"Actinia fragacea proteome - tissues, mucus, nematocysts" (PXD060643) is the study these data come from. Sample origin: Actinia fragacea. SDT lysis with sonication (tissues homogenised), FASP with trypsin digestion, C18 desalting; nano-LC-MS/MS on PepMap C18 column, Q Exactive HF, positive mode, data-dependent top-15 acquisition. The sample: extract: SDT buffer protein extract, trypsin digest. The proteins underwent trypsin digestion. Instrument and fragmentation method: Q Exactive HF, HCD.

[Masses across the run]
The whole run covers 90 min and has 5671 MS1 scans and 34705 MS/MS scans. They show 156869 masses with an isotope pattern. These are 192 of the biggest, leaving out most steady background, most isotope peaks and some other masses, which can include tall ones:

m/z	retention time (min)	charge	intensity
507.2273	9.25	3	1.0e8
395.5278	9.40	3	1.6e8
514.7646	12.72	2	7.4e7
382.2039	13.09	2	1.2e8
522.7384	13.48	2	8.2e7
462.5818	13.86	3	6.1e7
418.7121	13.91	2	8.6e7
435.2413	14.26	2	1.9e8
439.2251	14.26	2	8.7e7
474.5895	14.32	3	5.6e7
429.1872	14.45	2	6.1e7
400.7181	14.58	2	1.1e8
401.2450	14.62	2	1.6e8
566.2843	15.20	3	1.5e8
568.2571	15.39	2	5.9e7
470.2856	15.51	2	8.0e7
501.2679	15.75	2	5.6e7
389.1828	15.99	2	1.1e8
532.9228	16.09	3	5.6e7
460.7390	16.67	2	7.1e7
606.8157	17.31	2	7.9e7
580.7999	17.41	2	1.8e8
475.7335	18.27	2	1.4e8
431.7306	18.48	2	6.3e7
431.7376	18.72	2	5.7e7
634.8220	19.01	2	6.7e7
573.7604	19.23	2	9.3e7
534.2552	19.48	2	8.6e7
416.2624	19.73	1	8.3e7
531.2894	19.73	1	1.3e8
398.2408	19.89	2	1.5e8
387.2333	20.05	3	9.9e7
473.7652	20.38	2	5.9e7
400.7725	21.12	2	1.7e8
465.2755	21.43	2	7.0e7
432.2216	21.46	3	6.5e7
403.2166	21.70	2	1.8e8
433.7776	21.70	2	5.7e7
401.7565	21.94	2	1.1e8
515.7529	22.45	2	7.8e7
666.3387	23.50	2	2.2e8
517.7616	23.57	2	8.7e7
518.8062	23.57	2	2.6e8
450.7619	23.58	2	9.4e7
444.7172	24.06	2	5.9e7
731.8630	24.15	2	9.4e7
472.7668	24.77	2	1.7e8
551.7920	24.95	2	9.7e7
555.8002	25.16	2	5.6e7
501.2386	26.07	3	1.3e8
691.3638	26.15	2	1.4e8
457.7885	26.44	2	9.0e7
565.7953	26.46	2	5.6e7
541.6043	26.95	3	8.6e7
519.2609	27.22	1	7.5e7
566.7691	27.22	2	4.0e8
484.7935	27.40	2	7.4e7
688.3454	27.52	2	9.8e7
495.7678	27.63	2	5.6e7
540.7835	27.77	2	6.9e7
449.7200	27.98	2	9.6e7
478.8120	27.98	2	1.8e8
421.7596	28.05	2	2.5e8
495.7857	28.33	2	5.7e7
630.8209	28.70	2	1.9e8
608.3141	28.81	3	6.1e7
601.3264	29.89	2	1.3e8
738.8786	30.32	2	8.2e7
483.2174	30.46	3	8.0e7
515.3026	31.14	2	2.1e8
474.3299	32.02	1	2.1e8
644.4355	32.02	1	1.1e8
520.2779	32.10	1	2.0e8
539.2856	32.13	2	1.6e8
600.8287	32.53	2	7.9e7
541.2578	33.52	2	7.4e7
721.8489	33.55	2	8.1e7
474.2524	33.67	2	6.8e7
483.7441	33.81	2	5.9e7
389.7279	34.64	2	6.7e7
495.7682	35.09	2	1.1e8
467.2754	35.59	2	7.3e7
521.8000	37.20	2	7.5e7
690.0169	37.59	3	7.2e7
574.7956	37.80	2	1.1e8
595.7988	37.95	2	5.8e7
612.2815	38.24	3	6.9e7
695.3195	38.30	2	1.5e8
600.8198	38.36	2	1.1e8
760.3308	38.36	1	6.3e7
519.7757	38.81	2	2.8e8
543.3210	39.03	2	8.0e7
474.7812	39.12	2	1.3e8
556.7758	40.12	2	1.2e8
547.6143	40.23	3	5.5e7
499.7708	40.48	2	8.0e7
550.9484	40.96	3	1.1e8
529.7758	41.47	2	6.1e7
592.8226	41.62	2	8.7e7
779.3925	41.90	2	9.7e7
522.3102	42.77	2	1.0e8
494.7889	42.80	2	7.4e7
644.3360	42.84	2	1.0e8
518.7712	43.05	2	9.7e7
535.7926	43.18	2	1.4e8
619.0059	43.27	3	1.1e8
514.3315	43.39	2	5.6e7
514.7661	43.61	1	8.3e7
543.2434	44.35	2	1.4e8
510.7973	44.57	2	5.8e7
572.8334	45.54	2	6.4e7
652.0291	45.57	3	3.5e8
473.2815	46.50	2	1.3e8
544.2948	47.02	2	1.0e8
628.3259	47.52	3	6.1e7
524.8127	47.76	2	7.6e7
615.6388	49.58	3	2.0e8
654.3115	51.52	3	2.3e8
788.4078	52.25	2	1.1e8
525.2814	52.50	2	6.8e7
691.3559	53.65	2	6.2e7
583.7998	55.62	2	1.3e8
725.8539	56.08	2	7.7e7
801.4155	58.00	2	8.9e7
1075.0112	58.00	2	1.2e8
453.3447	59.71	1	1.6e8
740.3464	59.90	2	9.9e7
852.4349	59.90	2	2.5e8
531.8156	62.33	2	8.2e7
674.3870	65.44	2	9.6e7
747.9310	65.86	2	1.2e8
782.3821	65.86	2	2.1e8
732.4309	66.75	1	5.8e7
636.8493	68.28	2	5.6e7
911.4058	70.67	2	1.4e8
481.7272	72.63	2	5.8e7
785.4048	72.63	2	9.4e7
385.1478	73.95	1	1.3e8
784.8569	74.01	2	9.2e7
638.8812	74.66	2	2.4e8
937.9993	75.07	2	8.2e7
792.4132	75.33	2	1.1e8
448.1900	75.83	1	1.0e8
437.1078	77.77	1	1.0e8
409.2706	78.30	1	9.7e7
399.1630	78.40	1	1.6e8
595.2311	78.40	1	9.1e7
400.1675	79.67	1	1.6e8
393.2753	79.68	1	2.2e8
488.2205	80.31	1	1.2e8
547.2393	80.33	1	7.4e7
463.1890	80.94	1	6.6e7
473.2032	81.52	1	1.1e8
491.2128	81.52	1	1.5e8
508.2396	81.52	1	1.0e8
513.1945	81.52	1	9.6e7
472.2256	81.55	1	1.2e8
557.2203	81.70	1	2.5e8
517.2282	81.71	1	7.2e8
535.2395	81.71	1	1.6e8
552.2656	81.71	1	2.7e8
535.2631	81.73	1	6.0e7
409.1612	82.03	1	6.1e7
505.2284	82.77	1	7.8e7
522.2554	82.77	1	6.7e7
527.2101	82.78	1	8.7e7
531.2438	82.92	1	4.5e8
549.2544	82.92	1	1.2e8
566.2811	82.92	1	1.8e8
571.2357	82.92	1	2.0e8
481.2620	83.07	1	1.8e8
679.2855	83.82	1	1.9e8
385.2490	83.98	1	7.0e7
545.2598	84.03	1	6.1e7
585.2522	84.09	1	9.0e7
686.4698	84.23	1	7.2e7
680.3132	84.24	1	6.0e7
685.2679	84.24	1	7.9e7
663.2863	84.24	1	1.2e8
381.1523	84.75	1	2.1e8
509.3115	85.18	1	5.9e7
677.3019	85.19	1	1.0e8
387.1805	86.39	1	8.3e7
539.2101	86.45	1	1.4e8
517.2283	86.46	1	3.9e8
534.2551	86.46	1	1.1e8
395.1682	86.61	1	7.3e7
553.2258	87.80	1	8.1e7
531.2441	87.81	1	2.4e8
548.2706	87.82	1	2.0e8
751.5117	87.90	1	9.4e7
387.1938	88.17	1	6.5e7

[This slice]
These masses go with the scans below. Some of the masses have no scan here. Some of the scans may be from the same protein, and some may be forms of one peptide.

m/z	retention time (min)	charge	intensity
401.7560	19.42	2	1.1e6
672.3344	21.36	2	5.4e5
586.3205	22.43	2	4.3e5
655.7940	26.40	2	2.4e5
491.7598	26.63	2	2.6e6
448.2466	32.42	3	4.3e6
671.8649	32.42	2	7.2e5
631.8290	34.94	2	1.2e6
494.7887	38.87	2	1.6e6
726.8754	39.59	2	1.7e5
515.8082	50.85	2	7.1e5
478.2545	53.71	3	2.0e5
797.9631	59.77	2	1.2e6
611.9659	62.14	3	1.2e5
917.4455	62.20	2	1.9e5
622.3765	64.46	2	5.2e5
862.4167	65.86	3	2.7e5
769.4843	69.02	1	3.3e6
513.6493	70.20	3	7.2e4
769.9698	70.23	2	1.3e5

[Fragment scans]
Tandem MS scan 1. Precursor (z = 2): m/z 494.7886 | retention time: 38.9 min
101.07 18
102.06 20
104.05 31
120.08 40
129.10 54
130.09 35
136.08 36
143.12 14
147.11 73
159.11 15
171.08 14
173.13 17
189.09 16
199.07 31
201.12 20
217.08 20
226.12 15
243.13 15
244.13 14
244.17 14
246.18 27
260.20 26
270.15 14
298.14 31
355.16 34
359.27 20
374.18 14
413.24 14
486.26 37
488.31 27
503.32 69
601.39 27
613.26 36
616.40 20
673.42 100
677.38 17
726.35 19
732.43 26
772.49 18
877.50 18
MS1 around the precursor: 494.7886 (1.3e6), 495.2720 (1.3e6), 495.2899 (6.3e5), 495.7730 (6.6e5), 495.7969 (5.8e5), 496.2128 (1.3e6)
Sequence: ESVGLGSVIK - firm
Protein: Protocadherin-like protein (LOC116305706, A0A6P8J133, Actinia tenebrosa)
Matched peaks: 147.11 is y1, 260.20 is y2, 359.27 is y3, 503.32 is y5, 616.40 is y6, 673.42 is y7, 772.49 is y8, 217.08 is b2, 129.10 is y1-H2O, 130.09 is y1-NH3, 199.07 is b2-H2O, 298.14 is b3-H2O, 355.16 is b4-H2O, 102.06 is a1, 189.09 is a2, 226.12 is internal SVG-H2O, 244.13 is internal SVG

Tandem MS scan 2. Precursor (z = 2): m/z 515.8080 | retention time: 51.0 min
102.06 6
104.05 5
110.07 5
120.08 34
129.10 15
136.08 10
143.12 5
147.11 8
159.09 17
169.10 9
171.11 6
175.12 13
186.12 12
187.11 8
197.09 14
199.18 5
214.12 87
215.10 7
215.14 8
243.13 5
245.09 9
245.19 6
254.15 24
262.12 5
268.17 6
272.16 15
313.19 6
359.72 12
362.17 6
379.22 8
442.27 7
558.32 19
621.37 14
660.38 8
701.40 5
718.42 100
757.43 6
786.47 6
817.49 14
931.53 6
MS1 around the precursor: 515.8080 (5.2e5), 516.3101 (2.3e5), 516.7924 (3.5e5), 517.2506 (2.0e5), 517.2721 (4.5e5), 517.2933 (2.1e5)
Sequence: VNVPSFIVR - firm
Protein: Small ribosomal subunit protein uS4 (LOC116298880, A0A6P8I5V0, Actinia tenebrosa)
Matched peaks: 175.12 is y1, 621.37 is y5, 718.42 is y6, 359.72 is y6++, 817.49 is y7, 931.53 is y8, 214.12 is b2, 313.19 is b3, 701.40 is y6-NH3, 197.09 is b2-NH3, 186.12 is a2, 120.08 is immonium F

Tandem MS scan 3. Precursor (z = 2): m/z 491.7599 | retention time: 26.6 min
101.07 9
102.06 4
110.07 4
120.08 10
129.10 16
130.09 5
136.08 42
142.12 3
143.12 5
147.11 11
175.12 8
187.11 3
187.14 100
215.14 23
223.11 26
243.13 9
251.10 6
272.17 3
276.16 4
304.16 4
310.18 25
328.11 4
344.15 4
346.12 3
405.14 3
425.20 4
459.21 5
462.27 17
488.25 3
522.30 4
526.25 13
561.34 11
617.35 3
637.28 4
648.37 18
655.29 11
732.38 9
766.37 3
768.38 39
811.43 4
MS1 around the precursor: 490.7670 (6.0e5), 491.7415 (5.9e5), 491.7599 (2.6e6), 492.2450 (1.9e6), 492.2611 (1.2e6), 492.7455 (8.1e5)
Sequence: not identified

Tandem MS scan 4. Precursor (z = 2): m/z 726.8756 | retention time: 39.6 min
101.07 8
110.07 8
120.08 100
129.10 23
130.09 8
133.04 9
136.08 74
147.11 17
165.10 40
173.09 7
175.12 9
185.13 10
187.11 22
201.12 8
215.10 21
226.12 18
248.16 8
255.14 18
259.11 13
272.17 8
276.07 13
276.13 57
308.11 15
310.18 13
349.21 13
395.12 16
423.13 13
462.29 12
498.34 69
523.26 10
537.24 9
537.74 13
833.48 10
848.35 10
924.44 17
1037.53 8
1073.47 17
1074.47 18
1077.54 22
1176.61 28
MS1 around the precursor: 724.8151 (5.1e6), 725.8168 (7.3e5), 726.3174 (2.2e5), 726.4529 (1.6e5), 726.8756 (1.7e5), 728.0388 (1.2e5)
Sequence: FQVDENTGVITTK isolated at M+1 - firm
Protein: Protocadherin-like protein (LOC116305706, A0A6P8J133, Actinia tenebrosa)
Matched peaks: 147.11 is y1, 248.16 is y2, 349.21 is y3, 462.29 is y4, 833.48 is y8, 1077.54 is y10, 1176.61 is y11, 276.13 is b2, 129.10 is y1-H2O, 130.09 is y1-NH3, 259.11 is b2-NH3, 101.07 is immonium Q, 120.08 is immonium F

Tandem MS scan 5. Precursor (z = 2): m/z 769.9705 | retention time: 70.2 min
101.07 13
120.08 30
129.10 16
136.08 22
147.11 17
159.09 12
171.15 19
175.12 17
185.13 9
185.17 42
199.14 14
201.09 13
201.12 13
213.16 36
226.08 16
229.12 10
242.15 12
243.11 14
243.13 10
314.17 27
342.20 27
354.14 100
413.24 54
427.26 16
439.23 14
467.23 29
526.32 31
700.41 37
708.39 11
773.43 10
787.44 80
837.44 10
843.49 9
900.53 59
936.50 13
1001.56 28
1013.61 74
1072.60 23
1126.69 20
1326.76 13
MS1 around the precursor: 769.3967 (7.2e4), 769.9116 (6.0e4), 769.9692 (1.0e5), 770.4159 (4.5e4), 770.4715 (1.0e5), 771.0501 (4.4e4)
Sequence: VIEAIILSGGNAILR - firm
Protein: Protocadherin-like protein (LOC116305706, A0A6P8J133, Actinia tenebrosa)
Matched peaks: 175.12 is y1, 700.41 is y7, 787.44 is y8, 900.53 is y9, 1013.61 is y10, 1126.69 is y11, 1326.76 is y13, 213.16 is b2, 342.20 is b3, 413.24 is b4, 526.32 is b5, 185.17 is a2, 185.13 is internal AI, 201.09 is internal EA, 201.12 is internal LS, 243.11 is internal GNA, 243.13 is internal IE, 314.17 is internal IEA, 427.26 is internal IEAI

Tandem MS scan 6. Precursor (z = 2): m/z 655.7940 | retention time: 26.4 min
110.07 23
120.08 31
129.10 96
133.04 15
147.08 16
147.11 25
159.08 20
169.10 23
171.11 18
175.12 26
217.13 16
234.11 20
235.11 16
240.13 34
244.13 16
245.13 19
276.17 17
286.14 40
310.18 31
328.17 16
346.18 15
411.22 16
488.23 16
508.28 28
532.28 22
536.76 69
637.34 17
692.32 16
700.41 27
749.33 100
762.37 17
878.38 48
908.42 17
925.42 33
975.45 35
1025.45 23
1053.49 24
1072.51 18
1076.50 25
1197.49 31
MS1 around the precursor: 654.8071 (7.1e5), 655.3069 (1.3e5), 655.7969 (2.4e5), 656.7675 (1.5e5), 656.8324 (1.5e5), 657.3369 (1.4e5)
Sequence: IGDFEGC[Carbamidomethyl]TAANR - firm
Protein: Protocadherin-like protein (LOC116305706, A0A6P8J133, Actinia tenebrosa)
Matched peaks: 175.12 is y1, 532.28 is y5, 692.32 is y6, 749.33 is y7, 878.38 is y8, 1025.45 is y9, 1197.49 is y11, 171.11 is b2, 286.14 is b3, 244.13 is internal TAA, 120.08 is immonium F, 133.04 is immonium C(cam)

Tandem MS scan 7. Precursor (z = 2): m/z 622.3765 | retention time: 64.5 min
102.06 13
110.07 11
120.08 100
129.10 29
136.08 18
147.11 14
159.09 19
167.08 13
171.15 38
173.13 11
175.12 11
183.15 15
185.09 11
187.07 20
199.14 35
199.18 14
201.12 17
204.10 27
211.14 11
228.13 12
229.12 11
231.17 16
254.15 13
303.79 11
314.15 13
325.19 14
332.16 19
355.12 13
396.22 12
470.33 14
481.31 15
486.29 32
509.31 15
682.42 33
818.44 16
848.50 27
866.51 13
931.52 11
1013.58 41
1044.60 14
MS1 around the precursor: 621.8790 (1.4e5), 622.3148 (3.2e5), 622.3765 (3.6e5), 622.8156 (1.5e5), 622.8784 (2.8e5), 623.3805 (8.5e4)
Sequence: KQLVNVPSFIV - fair
Protein: Small ribosomal subunit protein uS4 (LOC116298880, A0A6P8I5V0, Actinia tenebrosa), if the peptide is right
Matched peaks: 231.17 is y2, 682.42 is b6, 866.51 is b8, 1013.58 is b9, 848.50 is b8-H2O, 314.15 is internal PSF-H2O, 332.16 is internal PSF, 120.08 is immonium F

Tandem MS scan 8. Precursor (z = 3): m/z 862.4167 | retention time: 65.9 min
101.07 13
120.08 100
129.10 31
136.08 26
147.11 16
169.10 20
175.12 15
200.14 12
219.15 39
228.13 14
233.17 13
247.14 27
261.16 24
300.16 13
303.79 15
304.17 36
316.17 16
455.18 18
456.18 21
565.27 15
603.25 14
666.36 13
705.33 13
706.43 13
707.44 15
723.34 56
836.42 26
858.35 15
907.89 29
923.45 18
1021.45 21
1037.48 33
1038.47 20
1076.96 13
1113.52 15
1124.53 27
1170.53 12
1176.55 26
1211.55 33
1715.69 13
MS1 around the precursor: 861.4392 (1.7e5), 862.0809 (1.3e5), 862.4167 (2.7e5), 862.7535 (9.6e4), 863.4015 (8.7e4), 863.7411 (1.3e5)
Sequence: VDPDAKDC[Carbamidomethyl]VLFLSSNSLGTEFNR isolated at M+1 - good
Protein: Protocadherin-like protein (LOC116305706, A0A6P8J133, Actinia tenebrosa)
Matched peaks: 175.12 is y1, 565.27 is y4, 723.34 is y6, 836.42 is y7, 923.45 is y8, 1037.48 is y9, 1124.53 is y10, 1211.55 is y11, 1113.52 is b10, 705.33 is y6-H2O, 1176.55 is y21-H2O++, 200.14 is internal AK, 233.17 is internal LF-CO, 261.16 is internal LF, 120.08 is immonium F

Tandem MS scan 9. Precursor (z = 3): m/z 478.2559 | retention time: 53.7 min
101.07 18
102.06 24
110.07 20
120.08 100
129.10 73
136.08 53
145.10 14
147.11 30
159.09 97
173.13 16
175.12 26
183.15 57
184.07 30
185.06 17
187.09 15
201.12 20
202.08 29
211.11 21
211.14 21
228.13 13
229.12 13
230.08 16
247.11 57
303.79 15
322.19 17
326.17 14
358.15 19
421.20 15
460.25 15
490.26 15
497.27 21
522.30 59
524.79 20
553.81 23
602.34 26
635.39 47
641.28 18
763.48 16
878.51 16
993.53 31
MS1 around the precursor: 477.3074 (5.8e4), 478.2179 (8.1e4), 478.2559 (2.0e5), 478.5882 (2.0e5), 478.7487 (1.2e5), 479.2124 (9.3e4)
Sequence: NDPIDDKLSLFR - firm
Protein: Intraflagellar transport protein 81 homolog (LOC116286380, A0A6P8GWX2, Actinia tenebrosa)
Matched peaks: 175.12 is y1, 322.19 is y2, 522.30 is y4, 635.39 is y5, 763.48 is y6, 878.51 is y7, 993.53 is y8, 497.27 is y8++, 553.81 is y9++, 602.34 is y10++, 230.08 is b2, 202.08 is a2, 326.17 is internal DPI, 120.08 is immonium F

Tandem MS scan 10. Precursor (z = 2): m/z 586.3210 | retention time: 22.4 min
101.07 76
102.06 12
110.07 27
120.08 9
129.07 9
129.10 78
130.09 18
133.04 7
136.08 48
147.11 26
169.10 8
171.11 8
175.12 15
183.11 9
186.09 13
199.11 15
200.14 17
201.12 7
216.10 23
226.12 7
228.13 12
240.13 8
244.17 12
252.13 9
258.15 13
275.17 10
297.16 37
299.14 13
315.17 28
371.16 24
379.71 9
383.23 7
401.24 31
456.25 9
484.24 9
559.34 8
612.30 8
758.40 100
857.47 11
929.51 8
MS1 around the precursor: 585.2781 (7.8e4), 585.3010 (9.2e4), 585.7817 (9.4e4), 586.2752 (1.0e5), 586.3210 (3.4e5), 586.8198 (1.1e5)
Sequence: VSQVPSADIQK - good
Protein: Uncharacterized protein LOC116290210 isoform X1 (LOC116290210, A0A6P8HK58, Actinia tenebrosa)
Matched peaks: 147.11 is y1, 275.17 is y2, 758.40 is y7, 379.71 is y7++, 857.47 is y8, 315.17 is b3, 129.10 is y1-H2O, 130.09 is y1-NH3, 258.15 is y2-NH3, 169.10 is b2-H2O, 297.16 is b3-H2O, 371.16 is internal PSAD, 484.24 is internal PSADI, 612.30 is internal PSADIQ, 101.07 is immonium Q

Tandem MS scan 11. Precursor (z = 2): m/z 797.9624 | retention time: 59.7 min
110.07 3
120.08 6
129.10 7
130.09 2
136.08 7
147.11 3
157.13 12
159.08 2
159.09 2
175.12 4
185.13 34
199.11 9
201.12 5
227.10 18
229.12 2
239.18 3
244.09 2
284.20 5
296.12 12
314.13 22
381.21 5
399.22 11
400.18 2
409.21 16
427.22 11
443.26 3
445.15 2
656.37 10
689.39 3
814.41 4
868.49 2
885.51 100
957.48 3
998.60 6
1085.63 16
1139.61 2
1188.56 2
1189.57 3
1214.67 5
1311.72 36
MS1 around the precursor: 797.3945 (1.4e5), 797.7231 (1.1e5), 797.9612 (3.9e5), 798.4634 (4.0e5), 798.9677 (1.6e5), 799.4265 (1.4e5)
Sequence: ALVPESIPVNSVITR - firm
Protein: Protocadherin-like protein (LOC116305706, A0A6P8J133, Actinia tenebrosa)
Matched peaks: 175.12 is y1, 689.39 is y6, 885.51 is y8, 443.26 is y8++, 998.60 is y9, 1085.63 is y10, 1214.67 is y11, 1311.72 is y12, 656.37 is y12++, 185.13 is b2, 284.20 is b3, 868.49 is y8-NH3, 157.13 is a2, 199.11 is internal PE-CO, 201.12 is internal SI, 227.10 is internal PE, 296.12 is internal PES-H2O, 314.13 is internal PES, 427.22 is internal PESI

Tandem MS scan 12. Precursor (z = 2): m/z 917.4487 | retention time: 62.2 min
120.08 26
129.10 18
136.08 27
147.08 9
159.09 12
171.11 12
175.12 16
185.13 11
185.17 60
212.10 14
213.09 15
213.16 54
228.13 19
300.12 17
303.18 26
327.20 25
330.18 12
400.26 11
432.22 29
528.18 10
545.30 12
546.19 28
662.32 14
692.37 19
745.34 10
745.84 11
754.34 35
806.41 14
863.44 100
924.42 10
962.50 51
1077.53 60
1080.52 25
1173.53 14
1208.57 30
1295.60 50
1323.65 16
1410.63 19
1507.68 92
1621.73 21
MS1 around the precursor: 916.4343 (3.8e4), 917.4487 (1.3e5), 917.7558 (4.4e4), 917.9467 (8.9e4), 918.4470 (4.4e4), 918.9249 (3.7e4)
Sequence: VINPDSMDVGNFIEQR - firm
Protein: Protocadherin-like protein (LOC116305706, A0A6P8J133, Actinia tenebrosa)
Matched peaks: 175.12 is y1, 303.18 is y2, 432.22 is y3, 545.30 is y4, 692.37 is y5, 806.41 is y6, 863.44 is y7, 962.50 is y8, 1077.53 is y9, 1208.57 is y10, 1295.60 is y11, 1410.63 is y12, 1507.68 is y13, 754.34 is y13++, 1621.73 is y14, 213.16 is b2, 327.20 is b3, 745.34 is y13-H2O++, 745.84 is y13-NH3++, 185.17 is a2, 212.10 is internal NP, 213.09 is internal PD, 228.13 is internal IN, 300.12 is internal PDS, 546.19 is internal PDSMD, 120.08 is immonium F

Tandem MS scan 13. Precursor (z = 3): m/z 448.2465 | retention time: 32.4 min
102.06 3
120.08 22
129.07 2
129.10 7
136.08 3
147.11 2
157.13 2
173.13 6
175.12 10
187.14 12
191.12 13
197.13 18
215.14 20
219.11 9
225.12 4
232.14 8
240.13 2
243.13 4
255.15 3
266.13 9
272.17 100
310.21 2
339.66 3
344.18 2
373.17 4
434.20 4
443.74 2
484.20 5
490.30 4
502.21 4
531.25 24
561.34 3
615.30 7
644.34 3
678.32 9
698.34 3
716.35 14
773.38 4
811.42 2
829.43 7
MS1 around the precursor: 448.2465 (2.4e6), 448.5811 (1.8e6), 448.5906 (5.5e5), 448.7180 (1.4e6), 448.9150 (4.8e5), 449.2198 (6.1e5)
Sequence: ELLTLEEKDPR - firm
Protein: Small ribosomal subunit protein uS4 (LOC116298880, A0A6P8I5V0, Actinia tenebrosa)
Matched peaks: 175.12 is y1, 272.17 is y2, 644.34 is y5, 773.38 is y6, 443.74 is y7++, 243.13 is b2, 255.15 is y2-NH3, 225.12 is b2-H2O, 102.06 is a1, 215.14 is a2, 344.18 is internal TLE, 373.17 is internal EKD, 502.21 is internal EEKD

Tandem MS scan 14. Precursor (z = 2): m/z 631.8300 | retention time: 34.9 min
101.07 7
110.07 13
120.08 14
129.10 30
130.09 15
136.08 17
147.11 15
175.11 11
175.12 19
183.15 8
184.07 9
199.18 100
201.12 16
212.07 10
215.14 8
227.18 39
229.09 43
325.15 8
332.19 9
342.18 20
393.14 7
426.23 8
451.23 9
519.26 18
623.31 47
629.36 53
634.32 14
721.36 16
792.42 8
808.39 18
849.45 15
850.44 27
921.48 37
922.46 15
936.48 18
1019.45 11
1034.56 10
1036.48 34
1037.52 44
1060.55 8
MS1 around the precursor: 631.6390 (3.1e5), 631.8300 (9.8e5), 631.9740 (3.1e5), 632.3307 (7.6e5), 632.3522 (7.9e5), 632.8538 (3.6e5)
Sequence: NNLANIPSTYR - firm
Protein: Protocadherin-like protein (LOC116305706, A0A6P8J133, Actinia tenebrosa)
Matched peaks: 175.12 is y1, 623.31 is y5, 850.44 is y7, 921.48 is y8, 1034.56 is y9, 229.09 is b2, 342.18 is b3, 212.07 is b2-NH3, 325.15 is b3-NH3, 136.08 is immonium Y

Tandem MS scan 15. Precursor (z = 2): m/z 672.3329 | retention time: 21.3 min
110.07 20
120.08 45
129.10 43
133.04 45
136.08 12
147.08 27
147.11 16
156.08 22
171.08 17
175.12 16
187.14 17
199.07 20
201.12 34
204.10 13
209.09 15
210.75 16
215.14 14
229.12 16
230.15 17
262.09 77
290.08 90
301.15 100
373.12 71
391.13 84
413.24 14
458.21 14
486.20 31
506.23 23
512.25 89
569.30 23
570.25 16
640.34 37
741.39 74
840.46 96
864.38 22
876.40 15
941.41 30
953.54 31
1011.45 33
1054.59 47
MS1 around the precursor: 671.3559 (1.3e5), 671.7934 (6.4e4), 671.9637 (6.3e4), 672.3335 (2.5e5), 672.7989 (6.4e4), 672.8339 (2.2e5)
Sequence: C[Carbamidomethyl]ETIVTKPNPGQ - firm
Protein: Protocadherin-like protein (LOC116305706, A0A6P8J133, Actinia tenebrosa)
Matched peaks: 147.08 is y1, 204.10 is y2, 301.15 is y3, 512.25 is y5, 640.34 is y6, 741.39 is y7, 840.46 is y8, 953.54 is y9, 1054.59 is y10, 290.08 is b2, 391.13 is b3, 373.12 is b3-H2O, 486.20 is b4-H2O, 133.04 is a1, 262.09 is a2, 187.14 is internal TI-CO, 201.12 is internal VT, 215.14 is internal TI, 230.15 is internal TK

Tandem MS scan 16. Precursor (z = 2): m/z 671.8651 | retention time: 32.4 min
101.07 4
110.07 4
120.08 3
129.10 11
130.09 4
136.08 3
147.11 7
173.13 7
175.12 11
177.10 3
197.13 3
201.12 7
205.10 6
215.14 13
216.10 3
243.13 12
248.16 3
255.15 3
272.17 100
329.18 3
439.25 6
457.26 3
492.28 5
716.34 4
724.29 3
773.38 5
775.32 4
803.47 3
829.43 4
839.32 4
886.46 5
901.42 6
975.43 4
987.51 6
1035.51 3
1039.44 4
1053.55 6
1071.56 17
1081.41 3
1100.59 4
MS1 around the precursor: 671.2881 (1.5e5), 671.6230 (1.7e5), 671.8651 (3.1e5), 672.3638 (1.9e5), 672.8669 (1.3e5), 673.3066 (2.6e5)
Same neutral mass as scan 13, at another charge and at about the same time. The peaks in common include scan 13's b2, y1, y2 and y6.
Sequence: ELLTLEEKDPR - firm
Protein: Small ribosomal subunit protein uS4 (LOC116298880, A0A6P8I5V0, Actinia tenebrosa)
Matched peaks: 175.12 is y1, 272.17 is y2, 773.38 is y6, 886.46 is y7, 987.51 is y8, 1100.59 is y9, 243.13 is b2, 457.26 is b4, 1071.56 is b9, 255.15 is y2-NH3, 439.25 is b4-H2O, 1053.55 is b9-H2O, 215.14 is a2

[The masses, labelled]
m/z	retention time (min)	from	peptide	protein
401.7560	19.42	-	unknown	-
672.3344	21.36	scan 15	C[Carbamidomethyl]ETIVTKPNPGQ	Protocadherin-like protein (A0A6P8J133)
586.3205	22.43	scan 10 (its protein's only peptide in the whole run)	VSQVPSADIQK	Uncharacterized protein LOC116290210 isoform X1 (A0A6P8HK58) (rests on one peptide)
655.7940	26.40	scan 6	IGDFEGC[Carbamidomethyl]TAANR	Protocadherin-like protein (A0A6P8J133)
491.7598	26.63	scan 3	unknown	-
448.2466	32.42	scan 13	ELLTLEEKDPR	Small ribosomal subunit protein uS4 (A0A6P8I5V0)
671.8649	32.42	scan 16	ELLTLEEKDPR	Small ribosomal subunit protein uS4 (A0A6P8I5V0)
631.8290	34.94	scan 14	NNLANIPSTYR	Protocadherin-like protein (A0A6P8J133)
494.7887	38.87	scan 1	ESVGLGSVIK	Protocadherin-like protein (A0A6P8J133)
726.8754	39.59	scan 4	FQVDENTGVITTK isolated at M+1	Protocadherin-like protein (A0A6P8J133)
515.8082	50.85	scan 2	VNVPSFIVR	Small ribosomal subunit protein uS4 (A0A6P8I5V0)
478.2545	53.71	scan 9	NDPIDDKLSLFR	Intraflagellar transport protein 81 homolog (A0A6P8GWX2)
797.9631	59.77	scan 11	ALVPESIPVNSVITR	Protocadherin-like protein (A0A6P8J133)
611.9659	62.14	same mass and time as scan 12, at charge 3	VINPDSMDVGNFIEQR	Protocadherin-like protein (A0A6P8J133)
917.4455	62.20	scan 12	VINPDSMDVGNFIEQR	Protocadherin-like protein (A0A6P8J133)
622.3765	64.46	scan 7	KQLVNVPSFIV (uncertain)	Small ribosomal subunit protein uS4 (A0A6P8I5V0), if the peptide is right
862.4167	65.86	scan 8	VDPDAKDC[Carbamidomethyl]VLFLSSNSLGTEFNR isolated at M+1	Protocadherin-like protein (A0A6P8J133)
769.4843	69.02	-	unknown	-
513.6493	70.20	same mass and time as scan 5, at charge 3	VIEAIILSGGNAILR	Protocadherin-like protein (A0A6P8J133)
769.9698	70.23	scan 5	VIEAIILSGGNAILR	Protocadherin-like protein (A0A6P8J133)

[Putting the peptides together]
- Scans 1, 4, 5, 6, 8, 11, 12, 14 and 15: 9 peptides of Protocadherin-like protein (LOC116305706, A0A6P8J133, Actinia tenebrosa). These scans cover residues 1346-1358, 1675-1685, 1720-1734, 2020-2029, 3884-3906, 3992-4006, 4156-4167, 4222-4233 and 4391-4406 of its 4473 residues.
- Scans 2, 13 and 16: 2 peptides of Small ribosomal subunit protein uS4 (LOC116298880, A0A6P8I5V0, Actinia tenebrosa). These scans cover residues 56-66 and 139-147 of its 192 residues. Scan 7 may belong here too.